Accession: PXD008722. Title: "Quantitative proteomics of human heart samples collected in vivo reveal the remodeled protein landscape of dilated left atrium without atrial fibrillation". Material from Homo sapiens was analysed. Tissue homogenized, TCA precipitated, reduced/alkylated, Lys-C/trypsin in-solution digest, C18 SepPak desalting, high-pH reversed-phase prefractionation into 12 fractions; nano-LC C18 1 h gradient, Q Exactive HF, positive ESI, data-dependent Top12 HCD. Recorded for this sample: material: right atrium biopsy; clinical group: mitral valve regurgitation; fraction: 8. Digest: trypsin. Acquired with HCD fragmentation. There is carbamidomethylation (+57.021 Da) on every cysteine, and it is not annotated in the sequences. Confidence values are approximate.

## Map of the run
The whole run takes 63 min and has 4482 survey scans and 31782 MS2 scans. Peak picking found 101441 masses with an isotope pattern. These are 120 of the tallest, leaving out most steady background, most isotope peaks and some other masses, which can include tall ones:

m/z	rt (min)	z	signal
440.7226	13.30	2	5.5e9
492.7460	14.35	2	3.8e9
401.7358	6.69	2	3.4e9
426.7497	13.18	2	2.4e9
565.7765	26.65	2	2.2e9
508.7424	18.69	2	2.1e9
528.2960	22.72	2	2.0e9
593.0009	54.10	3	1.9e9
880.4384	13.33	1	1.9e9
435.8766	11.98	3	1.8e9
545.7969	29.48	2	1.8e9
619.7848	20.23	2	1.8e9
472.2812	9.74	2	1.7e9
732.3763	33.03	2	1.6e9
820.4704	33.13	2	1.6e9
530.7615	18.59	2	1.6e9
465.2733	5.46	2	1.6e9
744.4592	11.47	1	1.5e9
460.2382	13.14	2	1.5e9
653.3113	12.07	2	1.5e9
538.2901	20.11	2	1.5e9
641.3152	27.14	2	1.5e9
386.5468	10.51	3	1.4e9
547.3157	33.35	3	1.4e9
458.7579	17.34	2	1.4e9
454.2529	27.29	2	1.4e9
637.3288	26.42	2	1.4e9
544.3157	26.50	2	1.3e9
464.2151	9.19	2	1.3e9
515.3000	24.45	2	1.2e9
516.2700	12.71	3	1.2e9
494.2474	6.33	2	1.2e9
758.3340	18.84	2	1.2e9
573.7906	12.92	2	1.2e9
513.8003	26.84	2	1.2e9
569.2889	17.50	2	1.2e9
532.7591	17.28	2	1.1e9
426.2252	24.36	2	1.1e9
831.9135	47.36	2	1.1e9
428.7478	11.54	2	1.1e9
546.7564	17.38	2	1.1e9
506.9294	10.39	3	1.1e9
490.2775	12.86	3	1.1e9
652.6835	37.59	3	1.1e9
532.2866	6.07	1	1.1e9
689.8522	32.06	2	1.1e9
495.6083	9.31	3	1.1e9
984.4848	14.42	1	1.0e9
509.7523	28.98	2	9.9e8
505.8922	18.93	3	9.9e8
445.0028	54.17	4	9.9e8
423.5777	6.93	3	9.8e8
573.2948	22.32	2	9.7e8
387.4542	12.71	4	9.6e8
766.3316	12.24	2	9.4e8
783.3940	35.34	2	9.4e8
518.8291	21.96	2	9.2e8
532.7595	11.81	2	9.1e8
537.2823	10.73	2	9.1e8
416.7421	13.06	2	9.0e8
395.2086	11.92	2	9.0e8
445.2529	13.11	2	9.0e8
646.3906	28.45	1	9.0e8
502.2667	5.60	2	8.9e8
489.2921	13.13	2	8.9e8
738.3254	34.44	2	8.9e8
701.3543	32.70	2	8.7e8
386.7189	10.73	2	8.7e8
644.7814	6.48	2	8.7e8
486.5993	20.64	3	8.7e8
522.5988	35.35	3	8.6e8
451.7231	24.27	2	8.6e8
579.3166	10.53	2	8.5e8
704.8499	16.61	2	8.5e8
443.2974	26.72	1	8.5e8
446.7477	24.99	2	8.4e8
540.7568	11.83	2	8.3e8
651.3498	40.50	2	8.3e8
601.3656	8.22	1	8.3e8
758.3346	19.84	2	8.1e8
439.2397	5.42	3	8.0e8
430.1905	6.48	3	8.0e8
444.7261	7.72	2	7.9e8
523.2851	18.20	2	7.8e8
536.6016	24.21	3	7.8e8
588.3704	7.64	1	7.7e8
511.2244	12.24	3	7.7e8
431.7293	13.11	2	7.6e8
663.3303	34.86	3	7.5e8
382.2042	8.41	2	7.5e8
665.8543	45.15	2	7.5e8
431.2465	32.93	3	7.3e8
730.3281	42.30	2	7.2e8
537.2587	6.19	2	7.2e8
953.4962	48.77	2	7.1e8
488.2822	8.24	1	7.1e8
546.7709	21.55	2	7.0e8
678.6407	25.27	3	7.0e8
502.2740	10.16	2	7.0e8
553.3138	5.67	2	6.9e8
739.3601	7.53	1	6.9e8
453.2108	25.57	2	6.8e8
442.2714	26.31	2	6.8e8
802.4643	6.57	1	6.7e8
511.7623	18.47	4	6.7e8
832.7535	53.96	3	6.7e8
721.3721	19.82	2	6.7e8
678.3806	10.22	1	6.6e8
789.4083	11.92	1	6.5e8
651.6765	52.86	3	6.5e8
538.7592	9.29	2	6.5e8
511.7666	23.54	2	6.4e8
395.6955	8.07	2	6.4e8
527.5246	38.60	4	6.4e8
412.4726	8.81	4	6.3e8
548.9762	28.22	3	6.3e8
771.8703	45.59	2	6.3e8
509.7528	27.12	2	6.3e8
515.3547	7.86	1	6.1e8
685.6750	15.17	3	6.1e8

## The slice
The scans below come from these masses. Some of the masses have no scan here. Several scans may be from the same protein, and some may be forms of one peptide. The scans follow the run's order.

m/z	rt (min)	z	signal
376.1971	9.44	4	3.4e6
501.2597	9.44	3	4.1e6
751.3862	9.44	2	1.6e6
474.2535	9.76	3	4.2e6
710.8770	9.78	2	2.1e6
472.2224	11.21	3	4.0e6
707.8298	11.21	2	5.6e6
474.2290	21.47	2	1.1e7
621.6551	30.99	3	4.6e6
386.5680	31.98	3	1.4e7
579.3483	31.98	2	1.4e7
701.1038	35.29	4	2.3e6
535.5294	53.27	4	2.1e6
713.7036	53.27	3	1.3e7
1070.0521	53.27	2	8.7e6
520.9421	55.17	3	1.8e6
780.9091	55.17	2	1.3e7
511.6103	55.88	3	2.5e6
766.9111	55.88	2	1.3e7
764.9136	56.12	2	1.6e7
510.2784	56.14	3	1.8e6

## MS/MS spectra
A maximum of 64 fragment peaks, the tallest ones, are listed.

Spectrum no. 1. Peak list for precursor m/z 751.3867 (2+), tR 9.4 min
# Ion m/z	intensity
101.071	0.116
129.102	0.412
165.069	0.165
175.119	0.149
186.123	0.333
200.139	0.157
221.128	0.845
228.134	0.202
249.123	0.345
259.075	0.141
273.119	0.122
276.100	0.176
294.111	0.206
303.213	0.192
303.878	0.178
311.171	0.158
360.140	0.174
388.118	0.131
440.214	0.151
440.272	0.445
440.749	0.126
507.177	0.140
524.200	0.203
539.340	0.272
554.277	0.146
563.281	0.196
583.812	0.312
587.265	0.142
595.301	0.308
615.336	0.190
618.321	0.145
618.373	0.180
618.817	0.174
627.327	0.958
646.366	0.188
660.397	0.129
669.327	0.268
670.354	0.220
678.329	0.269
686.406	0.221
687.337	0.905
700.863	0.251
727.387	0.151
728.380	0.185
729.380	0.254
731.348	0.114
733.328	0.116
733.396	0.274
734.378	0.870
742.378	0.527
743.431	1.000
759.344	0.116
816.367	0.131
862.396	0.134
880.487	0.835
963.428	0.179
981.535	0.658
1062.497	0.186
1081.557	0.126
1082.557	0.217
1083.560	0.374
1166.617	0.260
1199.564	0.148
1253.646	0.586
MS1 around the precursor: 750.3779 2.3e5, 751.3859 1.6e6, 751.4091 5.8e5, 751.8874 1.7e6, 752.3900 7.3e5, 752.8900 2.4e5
Match: TFSGQTHGFVHRK
How sure: almost certain
From: Carboxymethylenebutenolidase homolog (CMBL, Q96DG6)
Interpreted peaks: y6 743.431 | y11^2 627.327 | a2 221.128 | y7 880.487 | y8 981.535 | y11 1253.646 | prec-H2O^2 742.378 | y3 440.272 | y1-H2O 129.102 | b2 249.123 | y10^2 583.812 | y4 539.340 | b12^2 678.329 | b12-H2O^2 669.327 | y10 1166.617 | y12^2 700.863 | y5 686.406 | y2 303.213 | b10 1062.497 | b9 963.428 | y11-NH3^2 618.817 | b11 1199.564 | y11-H2O^2 618.321 | b8 816.367 | y7^2 440.749 | SGQ internal 273.119 | b7 759.344 | immonium Q 101.071 | a7 731.348

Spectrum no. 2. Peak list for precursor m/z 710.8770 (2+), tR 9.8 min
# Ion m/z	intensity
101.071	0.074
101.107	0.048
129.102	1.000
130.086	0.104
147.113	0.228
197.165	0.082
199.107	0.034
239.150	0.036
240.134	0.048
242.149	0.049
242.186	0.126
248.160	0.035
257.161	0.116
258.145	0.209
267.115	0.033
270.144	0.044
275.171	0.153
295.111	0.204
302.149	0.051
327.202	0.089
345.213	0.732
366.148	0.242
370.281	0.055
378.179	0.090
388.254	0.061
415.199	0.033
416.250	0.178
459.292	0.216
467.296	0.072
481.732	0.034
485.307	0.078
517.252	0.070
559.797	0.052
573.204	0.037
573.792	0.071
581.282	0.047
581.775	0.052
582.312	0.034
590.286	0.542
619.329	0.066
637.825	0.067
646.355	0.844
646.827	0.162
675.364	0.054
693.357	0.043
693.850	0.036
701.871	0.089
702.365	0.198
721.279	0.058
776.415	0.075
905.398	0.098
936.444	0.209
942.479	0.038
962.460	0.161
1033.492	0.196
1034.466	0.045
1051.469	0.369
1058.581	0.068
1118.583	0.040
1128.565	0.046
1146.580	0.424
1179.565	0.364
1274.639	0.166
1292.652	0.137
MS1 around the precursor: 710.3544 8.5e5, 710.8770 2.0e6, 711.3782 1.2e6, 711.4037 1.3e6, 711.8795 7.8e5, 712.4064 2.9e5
Match: KIKDCTTDALQK
How sure: almost certain
From: Coiled-coil domain-containing protein 141 (CCDC141, Q6ZP82)
Interpreted peaks: y1-H2O 129.102 | y10^2 590.286 | b10 1146.580 | y9 1051.469 | y10 1179.565 | y1 147.113 | y4 459.292 | y8 936.444 | y2-NH3 258.145 | prec-NH3^2 702.365 | b9 1033.492 | b11 1274.639 | y11^2 646.827 | b8 962.460 | y2 275.171 | y11 1292.652 | b2 242.186 | y2-H2O 257.161 | y1-NH3 130.086 | prec-H2O^2 701.871 | b4 485.307 | y7 776.415 | immonium Q 101.071 | b4-H2O 467.296 | b10^2 573.792 | b9^2 517.252 | b11^2 637.825 | y3 388.254 | b3 370.281 | y6 675.364 | y10-NH3^2 581.775 | LQ internal 242.149 | a1 101.107 | y10-H2O^2 581.282 | b10-H2O 1128.565 | a10 1118.583 | b8^2 481.732

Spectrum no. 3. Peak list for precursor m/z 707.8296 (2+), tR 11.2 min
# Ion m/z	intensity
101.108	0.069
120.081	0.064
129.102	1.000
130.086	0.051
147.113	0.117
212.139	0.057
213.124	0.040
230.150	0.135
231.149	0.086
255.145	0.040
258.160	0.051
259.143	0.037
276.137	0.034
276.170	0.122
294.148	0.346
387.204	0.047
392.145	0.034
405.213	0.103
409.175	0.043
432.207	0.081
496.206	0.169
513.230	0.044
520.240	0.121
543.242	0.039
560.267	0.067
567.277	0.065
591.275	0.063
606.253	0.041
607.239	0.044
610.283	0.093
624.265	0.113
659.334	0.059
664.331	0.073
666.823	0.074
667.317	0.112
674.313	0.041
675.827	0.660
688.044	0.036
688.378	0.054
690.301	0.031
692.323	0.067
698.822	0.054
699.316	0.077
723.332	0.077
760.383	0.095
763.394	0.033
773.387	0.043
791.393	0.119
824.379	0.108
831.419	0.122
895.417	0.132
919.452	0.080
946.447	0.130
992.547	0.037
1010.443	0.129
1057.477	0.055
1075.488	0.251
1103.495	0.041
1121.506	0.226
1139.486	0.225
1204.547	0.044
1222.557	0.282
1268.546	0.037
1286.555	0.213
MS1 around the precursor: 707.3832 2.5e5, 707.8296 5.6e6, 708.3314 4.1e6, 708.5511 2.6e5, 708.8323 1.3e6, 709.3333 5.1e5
Match: KFEDATVQSDM(+15.99)K
How sure: almost certain
From: Heat shock-related 70 kDa protein 2 (HSPA2, P54652)
Interpreted peaks: y1-H2O 129.102 | prec-CH4SO^2 675.827 | y2 294.148 | y11-CH4SO 1222.557 | y10-CH4SO 1075.488 | b10 1121.506 | y10 1139.486 | y11 1286.555 | y4 496.206 | y2-CH4SO 230.150 | y8 895.417 | y9-CH4SO 946.447 | y9 1010.443 | y8-CH4SO 831.419 | b2 276.170 | b4 520.240 | b7 791.393 | y1 147.113 | y5 624.265 | y7 824.379 | b3 405.213 | y7-CH4SO 760.383 | y4-CH4SO 432.207 | b8 919.452 | y6 723.332 | prec-NH3^2 699.316 | a6 664.331 | a1 101.108 | y5-CH4SO 560.267 | b6 692.323 | immonium F 120.081 | b5 591.275 | y6-CH4SO 659.334 | prec-H2O^2 698.822 | b2-H2O 258.160 | y1-NH3 130.086 | b3-H2O 387.204 | y5-NH3 607.239 | b11-CH4SO 1204.547 | b7-H2O 773.387 | y3 409.175 | b6-H2O 674.313 | y5-H2O 606.253 | b10-H2O 1103.495 | b2-NH3 259.143 | b11 1268.546 | y2-H2O 276.137 | y3-NH3 392.145 | a7 763.394

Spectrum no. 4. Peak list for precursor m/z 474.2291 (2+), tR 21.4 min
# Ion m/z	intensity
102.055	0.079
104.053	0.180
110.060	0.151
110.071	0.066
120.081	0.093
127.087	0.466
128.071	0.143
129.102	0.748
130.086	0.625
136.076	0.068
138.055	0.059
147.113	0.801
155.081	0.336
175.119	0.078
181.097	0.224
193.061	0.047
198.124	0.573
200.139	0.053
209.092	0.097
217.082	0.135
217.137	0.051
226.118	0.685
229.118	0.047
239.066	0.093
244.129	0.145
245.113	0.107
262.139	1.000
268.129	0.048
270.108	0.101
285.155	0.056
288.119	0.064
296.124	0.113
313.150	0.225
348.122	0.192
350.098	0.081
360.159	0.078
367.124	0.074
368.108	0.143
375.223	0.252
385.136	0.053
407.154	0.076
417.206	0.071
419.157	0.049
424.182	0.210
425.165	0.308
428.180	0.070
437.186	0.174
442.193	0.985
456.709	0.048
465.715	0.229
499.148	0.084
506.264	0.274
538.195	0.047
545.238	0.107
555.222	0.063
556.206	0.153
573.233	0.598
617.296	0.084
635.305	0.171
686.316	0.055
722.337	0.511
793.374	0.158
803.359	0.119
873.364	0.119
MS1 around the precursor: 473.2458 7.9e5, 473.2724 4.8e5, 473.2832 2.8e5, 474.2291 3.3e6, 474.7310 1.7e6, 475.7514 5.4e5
Match: EPNTMVEK
How sure: more likely than not
From: Transport and Golgi organization protein 1 homolog (MIA3, Q5JRA6), if the peptide is right
Interpreted peaks: b4 442.193 | y1 147.113 | y1-H2O 129.102 | y1-NH3 130.086 | b5 573.233 | b4-NH3 425.165 | y4 506.264 | y3 375.223 | prec-NH3^2 465.715 | a3 313.150 | b4-H2O 424.182 | immonium M 104.053 | b5-NH3 556.206 | a5 545.238 | b2-H2O 209.092 | a1 102.055 | MVE internal 360.159 | b5-H2O 555.222

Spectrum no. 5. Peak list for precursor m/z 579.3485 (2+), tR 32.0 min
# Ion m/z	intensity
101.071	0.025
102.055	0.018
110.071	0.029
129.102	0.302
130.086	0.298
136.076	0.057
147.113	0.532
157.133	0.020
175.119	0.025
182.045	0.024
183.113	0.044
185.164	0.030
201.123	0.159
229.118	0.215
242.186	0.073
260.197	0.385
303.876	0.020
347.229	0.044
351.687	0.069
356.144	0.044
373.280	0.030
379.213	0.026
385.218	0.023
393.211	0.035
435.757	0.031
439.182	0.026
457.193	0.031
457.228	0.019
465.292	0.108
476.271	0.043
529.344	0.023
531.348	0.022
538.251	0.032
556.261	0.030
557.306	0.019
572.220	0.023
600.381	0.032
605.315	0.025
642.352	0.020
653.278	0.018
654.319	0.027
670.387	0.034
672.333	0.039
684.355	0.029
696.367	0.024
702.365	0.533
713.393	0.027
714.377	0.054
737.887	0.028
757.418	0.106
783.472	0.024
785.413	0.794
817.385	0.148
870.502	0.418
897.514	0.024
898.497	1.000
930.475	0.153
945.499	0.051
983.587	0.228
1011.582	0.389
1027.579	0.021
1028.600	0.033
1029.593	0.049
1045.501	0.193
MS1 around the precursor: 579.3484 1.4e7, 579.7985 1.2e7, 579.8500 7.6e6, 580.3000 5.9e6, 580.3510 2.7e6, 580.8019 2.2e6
Match: IDREISAILK
How sure: almost certain
From: Carboxymethylenebutenolidase homolog (CMBL, Q96DG6)
Interpreted peaks: b8 898.497 | b7 785.413 | y1 147.113 | a8 870.502 | b9 1011.582 | y2 260.197 | y1-H2O 129.102 | y1-NH3 130.086 | a9 983.587 | b2 229.118 | a2 201.123 | y8^2 465.292 | a7 757.418 | y2-H2O 242.186 | b6 714.377 | b7^2 393.211 | y3 373.280 | b6-H2O 696.367 | b3 385.218 | y5 531.348 | y9-NH3 1027.579 | immonium E 102.055
Probably co-isolated: IDIDPEETVK, 2+, precursor 579.80. Ions: y3 347.229 | b4 457.228 | y4 476.271 | y5 605.315 | y6 702.365 | y8 930.475 | y9 1045.501

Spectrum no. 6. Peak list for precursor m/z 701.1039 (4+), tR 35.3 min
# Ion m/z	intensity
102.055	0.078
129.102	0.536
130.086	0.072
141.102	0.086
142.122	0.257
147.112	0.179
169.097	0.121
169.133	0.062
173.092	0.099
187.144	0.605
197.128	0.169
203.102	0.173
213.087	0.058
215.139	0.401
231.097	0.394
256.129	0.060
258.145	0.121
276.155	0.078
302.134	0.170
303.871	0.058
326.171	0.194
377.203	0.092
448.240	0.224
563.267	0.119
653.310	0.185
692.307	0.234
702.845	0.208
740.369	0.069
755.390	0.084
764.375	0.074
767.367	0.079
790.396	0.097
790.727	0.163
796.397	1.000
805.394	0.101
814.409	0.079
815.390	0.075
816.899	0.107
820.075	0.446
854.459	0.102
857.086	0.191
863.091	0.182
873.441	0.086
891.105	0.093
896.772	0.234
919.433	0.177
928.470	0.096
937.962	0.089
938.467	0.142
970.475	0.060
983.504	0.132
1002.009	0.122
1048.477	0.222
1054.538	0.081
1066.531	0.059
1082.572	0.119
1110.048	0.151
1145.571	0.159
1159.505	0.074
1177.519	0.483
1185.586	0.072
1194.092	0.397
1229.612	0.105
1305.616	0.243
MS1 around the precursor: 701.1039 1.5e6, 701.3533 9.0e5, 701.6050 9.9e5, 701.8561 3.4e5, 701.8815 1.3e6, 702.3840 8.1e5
Match: ITEAPASEKEIVEVKEENIEDATEK
How sure: almost certain
From: High mobility group nucleosome-binding domain-containing protein 5 (HMGN5, P82970)
Interpreted peaks: y21^3 796.397 | a2 187.144 | y1-H2O 129.102 | y10 1177.519 | y22^3 820.075 | b2 215.139 | y21^2 1194.092 | TE internal 231.097 | y11 1305.616 | y6 692.307 | y24^3 896.772 | y4 448.240 | y9 1048.477 | y12^2 702.845 | b3-H2O 326.171 | y11^2 653.310 | y23^3 863.091 | y1 147.112 | y8 919.433 | TE-CO internal 203.102 | TEA internal 302.134 | b2-H2O 197.128 | y20^2 1145.571 | y19^2 1110.048 | y16^2+i 938.467 | y17^2 1002.009 | AP internal 169.097 | y2-H2O 258.145 | y5 563.267 | y14^2 816.899 | y22^2 1229.612 | y7 805.394 | AT internal 173.092 | y3 377.203 | y16^2 937.962 | AP-CO internal 141.102 | y15^2 873.441 | y13^2 767.367 | y2 276.155 | immonium E 102.055 | y10-H2O 1159.505 | y1-NH3 130.086 | y21-NH3^2 1185.586 | y19^3 740.369 | PAS internal 256.129 | y18^2 1066.531 | TE-H2O internal 213.087

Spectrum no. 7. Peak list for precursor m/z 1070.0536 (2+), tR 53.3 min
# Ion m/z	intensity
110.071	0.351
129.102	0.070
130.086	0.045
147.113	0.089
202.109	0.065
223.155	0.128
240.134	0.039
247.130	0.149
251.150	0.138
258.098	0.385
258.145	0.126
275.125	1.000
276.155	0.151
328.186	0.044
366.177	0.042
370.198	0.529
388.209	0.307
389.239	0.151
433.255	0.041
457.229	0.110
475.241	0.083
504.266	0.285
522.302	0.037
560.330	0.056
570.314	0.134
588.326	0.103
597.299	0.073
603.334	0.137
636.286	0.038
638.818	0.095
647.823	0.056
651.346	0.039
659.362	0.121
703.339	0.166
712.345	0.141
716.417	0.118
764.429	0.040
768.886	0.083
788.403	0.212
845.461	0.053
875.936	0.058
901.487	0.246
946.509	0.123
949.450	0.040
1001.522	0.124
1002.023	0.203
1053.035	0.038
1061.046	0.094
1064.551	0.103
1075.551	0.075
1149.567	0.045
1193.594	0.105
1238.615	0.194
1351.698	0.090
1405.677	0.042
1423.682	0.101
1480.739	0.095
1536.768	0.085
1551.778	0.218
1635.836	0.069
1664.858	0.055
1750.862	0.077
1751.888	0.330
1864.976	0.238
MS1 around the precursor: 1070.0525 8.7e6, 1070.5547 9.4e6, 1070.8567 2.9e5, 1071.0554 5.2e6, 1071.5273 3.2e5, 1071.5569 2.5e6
Match: HHISIAEIYETELVDIEK
How sure: almost certain
From: Alpha-soluble NSF attachment protein (NAPA, P54920)
Interpreted peaks: b2 275.125 | b3-H2O 370.198 | immonium H 110.071 | y15 1751.888 | b3 388.209 | y4 504.266 | b8 901.487 | y16 1864.976 | y13 1551.778 | b7 788.403 | y17^2+i 1002.023 | y10 1238.615 | b12-H2O^2 703.339 | y2 276.155 | y3 389.239 | a2 247.130 | b12^2 712.345 | HI internal 251.150 | y5 603.334 | b5-H2O 570.314 | HI-CO internal 223.155 | y2-H2O 258.145 | y17^2 1001.522 | y8 946.509 | b6 659.362 | y6 716.417 | b4-H2O 457.229 | b10 1193.594 | b5 588.326 | b9 1064.551 | b12 1423.682 | b11-H2O^2 638.818 | y12 1480.739 | prec-H2O^2 1061.046 | y11 1351.698 | y1 147.113 | b13 1536.768 | b13^2 768.886 | b4 475.241 | b15 1750.862 | y9 1075.551 | b10^2 597.299 | y1-H2O 129.102 | b14 1635.836 | b15^2 875.936 | b11^2 647.823 | a5 560.330 | y14 1664.858 | y7 845.461 | y1-NH3 130.086 | LVD internal 328.186 | b12-H2O 1405.677

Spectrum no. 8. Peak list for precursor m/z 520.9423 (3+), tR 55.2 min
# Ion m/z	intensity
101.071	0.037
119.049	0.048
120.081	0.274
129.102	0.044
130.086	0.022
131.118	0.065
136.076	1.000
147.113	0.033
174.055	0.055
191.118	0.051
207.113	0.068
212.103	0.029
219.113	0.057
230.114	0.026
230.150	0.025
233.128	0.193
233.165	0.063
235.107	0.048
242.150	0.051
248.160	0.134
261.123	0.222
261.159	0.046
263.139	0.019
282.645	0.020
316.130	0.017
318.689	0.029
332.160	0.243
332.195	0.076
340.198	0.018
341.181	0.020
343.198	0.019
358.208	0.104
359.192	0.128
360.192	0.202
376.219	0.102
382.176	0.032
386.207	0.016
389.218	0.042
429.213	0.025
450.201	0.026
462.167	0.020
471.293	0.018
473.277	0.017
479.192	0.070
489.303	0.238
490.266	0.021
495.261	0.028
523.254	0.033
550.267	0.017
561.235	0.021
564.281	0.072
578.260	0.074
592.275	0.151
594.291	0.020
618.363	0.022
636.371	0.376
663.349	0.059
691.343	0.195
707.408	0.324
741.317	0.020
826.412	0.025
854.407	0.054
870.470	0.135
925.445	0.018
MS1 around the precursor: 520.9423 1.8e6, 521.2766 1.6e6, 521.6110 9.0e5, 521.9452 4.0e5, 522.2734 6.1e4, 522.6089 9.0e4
Match: IW(+31.99)PYVYAFLQTK
How sure: highly likely
From: GTP:AMP phosphotransferase AK3, mitochondrial (AK3, Q9UIJ7)
Interpreted peaks: immonium Y 136.076 | y5 636.371 | y6 707.408 | immonium F 120.081 | b2 332.160 | y4 489.303 | PY internal 261.123 | PYV internal 360.192 | b5 691.343 | PY-CO internal 233.128 | b4 592.275 | y7 870.470 | y2 248.160 | y3-NH3 359.192 | y3-H2O 358.208 | y3 376.219 | AFL internal 332.195 | W(+31.99)PYV internal 578.260 | a4 564.281 | W(+31.99)PY internal 479.192 | YA-CO internal 207.113 | FL-CO internal 233.165 | a5 663.349 | AF internal 219.113 | b6 854.407 | AF-CO internal 191.118 | LQ internal 242.150 | YA internal 235.107 | FL internal 261.159 | y1-H2O 129.102 | FLQ internal 389.218 | immonium Q 101.071 | PYVY internal 523.254 | y1 147.113 | YAF internal 382.176 | QT-H2O internal 212.103 | y5^2 318.689 | YAFL internal 495.261 | QT internal 230.114 | b3 429.213 | a6 826.412 | y2-H2O 230.150 | y1-NH3 130.086 | y5-H2O 618.363 | FLQT internal 490.266 | PYVYA internal 594.291 | LQT internal 343.198 | YV internal 263.139 | y4-H2O 471.293 | b7 925.445 | W(+31.99)P internal 316.130

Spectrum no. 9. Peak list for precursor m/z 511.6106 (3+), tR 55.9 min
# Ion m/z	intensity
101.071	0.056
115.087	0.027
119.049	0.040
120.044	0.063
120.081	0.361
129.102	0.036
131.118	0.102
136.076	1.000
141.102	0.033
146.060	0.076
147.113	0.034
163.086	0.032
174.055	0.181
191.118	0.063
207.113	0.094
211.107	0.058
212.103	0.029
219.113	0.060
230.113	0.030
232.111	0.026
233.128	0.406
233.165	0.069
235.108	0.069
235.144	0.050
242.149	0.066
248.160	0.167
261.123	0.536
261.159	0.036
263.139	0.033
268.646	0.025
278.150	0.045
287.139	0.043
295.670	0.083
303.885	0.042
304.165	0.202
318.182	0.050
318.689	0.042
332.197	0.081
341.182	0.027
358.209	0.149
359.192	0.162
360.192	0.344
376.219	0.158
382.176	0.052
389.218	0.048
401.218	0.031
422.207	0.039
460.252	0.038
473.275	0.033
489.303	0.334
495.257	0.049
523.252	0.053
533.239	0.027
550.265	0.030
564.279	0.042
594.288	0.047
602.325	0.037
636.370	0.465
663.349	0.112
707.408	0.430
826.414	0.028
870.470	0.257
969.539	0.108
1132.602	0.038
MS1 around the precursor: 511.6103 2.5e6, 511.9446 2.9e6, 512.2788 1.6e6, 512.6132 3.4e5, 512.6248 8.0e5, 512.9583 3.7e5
Compared with scan 8, the neutral mass is about 28.00 Da lighter. Shared peaks include scan 8's y1, y2, y3, y4, y5, y5^2, y6 and y7. Moved by the same mass: scan 8's b2 to 304.165, b3 to 401.218, b4 to 564.279, b5 to 663.349, b6 to 826.414.
Match: IW(+3.99)PYVYAFLQTK
How sure: highly likely
From: GTP:AMP phosphotransferase AK3, mitochondrial (AK3, Q9UIJ7)
Interpreted peaks: immonium Y 136.076 | PY internal 261.123 | y5 636.370 | y6 707.408 | PY-CO internal 233.128 | immonium F 120.081 | PYV internal 360.192 | y4 489.303 | y7 870.470 | b2 304.165 | y2 248.160 | y3-NH3 359.192 | y3 376.219 | y3-H2O 358.209 | b5 663.349 | y8 969.539 | YA-CO internal 207.113 | AFL internal 332.197 | FL-CO internal 233.165 | YA internal 235.108 | LQ internal 242.149 | AF-CO internal 191.118 | AF internal 219.113 | immonium Q 101.071 | PYVY internal 523.252 | YAF internal 382.176 | YV-CO internal 235.144 | YAFL internal 495.257 | FLQ internal 389.218 | PYVYA internal 594.288 | y5^2 318.689 | b4 564.279 | AFLQ internal 460.252 | y9 1132.602 | y1-H2O 129.102 | FL internal 261.159 | y1 147.113 | YV internal 263.139 | b3 401.218 | QT internal 230.113 | W(+3.99)PYV internal 550.265 | QT-H2O internal 212.103 | b6 826.414

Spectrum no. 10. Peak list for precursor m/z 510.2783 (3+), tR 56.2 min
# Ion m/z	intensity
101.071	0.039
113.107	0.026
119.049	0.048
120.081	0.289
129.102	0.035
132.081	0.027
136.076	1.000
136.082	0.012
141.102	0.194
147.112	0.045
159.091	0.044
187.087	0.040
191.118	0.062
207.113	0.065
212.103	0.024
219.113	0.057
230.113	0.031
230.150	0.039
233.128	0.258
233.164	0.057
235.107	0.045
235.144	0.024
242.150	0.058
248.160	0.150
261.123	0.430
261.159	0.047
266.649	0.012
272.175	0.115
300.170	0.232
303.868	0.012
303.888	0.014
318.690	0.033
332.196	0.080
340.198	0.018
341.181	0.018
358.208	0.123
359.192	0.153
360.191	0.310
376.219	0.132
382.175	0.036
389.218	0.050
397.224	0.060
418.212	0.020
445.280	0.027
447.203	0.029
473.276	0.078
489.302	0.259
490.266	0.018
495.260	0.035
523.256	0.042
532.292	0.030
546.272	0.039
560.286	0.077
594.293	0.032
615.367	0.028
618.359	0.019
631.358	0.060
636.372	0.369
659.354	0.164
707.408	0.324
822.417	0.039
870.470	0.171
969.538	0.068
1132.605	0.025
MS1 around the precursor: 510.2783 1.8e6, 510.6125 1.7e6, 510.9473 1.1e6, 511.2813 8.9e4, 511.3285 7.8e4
Compared with scan 9, the neutral mass is about 4.00 Da lighter. The peaks in common include scan 9's y3, y4, y5, y5^2, y6, y7, y8 and y9. Shifted by that mass: scan 9's b2 to 300.170, b3 to 397.224, b4 to 560.286, b5 to 659.354, b6 to 822.417.
Match: IWPYVYAFLQTK
How sure: almost certain
From: GTP:AMP phosphotransferase AK3, mitochondrial (AK3, Q9UIJ7)
Interpreted peaks: immonium Y 136.076 | PY internal 261.123 | y5 636.372 | y6 707.408 | PYV internal 360.191 | immonium F 120.081 | y4 489.302 | PY-CO internal 233.128 | b2 300.170 | y7 870.470 | b5 659.354 | y3-NH3 359.192 | y2 248.160 | y3 376.219 | y3-H2O 358.208 | a2 272.175 | AFL internal 332.196 | b4 560.286 | y8 969.538 | YA-CO internal 207.113 | AF-CO internal 191.118 | b3 397.224 | a5 631.358 | LQ internal 242.150 | FL-CO internal 233.164 | AF internal 219.113 | FLQ internal 389.218 | FL internal 261.159 | YA internal 235.107 | y1 147.112 | immonium W 159.091 | PYVY internal 523.256 | immonium Q 101.071 | WPYV internal 546.272 | b6 822.417 | y2-H2O 230.150 | YAF internal 382.175 | y1-H2O 129.102 | YAFL internal 495.260 | y5^2 318.690 | PYVYA internal 594.293 | QT internal 230.113 | a4 532.292 | WPY internal 447.203 | y9 1132.605 | QT-H2O internal 212.103 | y5-H2O 618.359 | FLQT internal 490.266

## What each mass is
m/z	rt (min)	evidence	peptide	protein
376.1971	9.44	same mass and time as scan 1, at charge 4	TFSGQTHGFVHRK	CMBL
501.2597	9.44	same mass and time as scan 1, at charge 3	TFSGQTHGFVHRK	CMBL
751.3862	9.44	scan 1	TFSGQTHGFVHRK	CMBL
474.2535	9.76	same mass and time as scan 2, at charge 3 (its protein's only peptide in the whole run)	KIKDCTTDALQK	CCDC141 (rests on one peptide)
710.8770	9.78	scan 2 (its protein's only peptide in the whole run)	KIKDCTTDALQK	CCDC141 (rests on one peptide)
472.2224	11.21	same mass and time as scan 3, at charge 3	KFEDATVQSDM(+15.99)K	HSPA2
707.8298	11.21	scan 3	KFEDATVQSDM(+15.99)K	HSPA2
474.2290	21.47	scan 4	EPNTMVEK (uncertain)	MIA3, if the peptide is right
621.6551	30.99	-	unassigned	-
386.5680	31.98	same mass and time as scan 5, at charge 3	IDREISAILK	CMBL
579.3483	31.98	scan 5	IDREISAILK	CMBL
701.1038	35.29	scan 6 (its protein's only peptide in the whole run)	ITEAPASEKEIVEVKEENIEDATEK	HMGN5 (rests on one peptide)
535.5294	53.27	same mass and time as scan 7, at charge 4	HHISIAEIYETELVDIEK	NAPA
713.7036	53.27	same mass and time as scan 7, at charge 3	HHISIAEIYETELVDIEK	NAPA
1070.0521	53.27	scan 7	HHISIAEIYETELVDIEK	NAPA
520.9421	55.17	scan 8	IW(+31.99)PYVYAFLQTK	AK3
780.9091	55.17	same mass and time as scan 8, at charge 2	IW(+31.99)PYVYAFLQTK	AK3
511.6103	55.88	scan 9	IW(+3.99)PYVYAFLQTK	AK3
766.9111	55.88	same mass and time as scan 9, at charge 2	IW(+3.99)PYVYAFLQTK	AK3
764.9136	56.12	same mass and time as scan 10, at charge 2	IWPYVYAFLQTK	AK3
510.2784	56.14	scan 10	IWPYVYAFLQTK	AK3

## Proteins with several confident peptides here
- Scans 1 and 5: 2 peptides of Carboxymethylenebutenolidase homolog (CMBL, Q96DG6). These scans cover residues 106-115 and 206-218 of its 245 residues.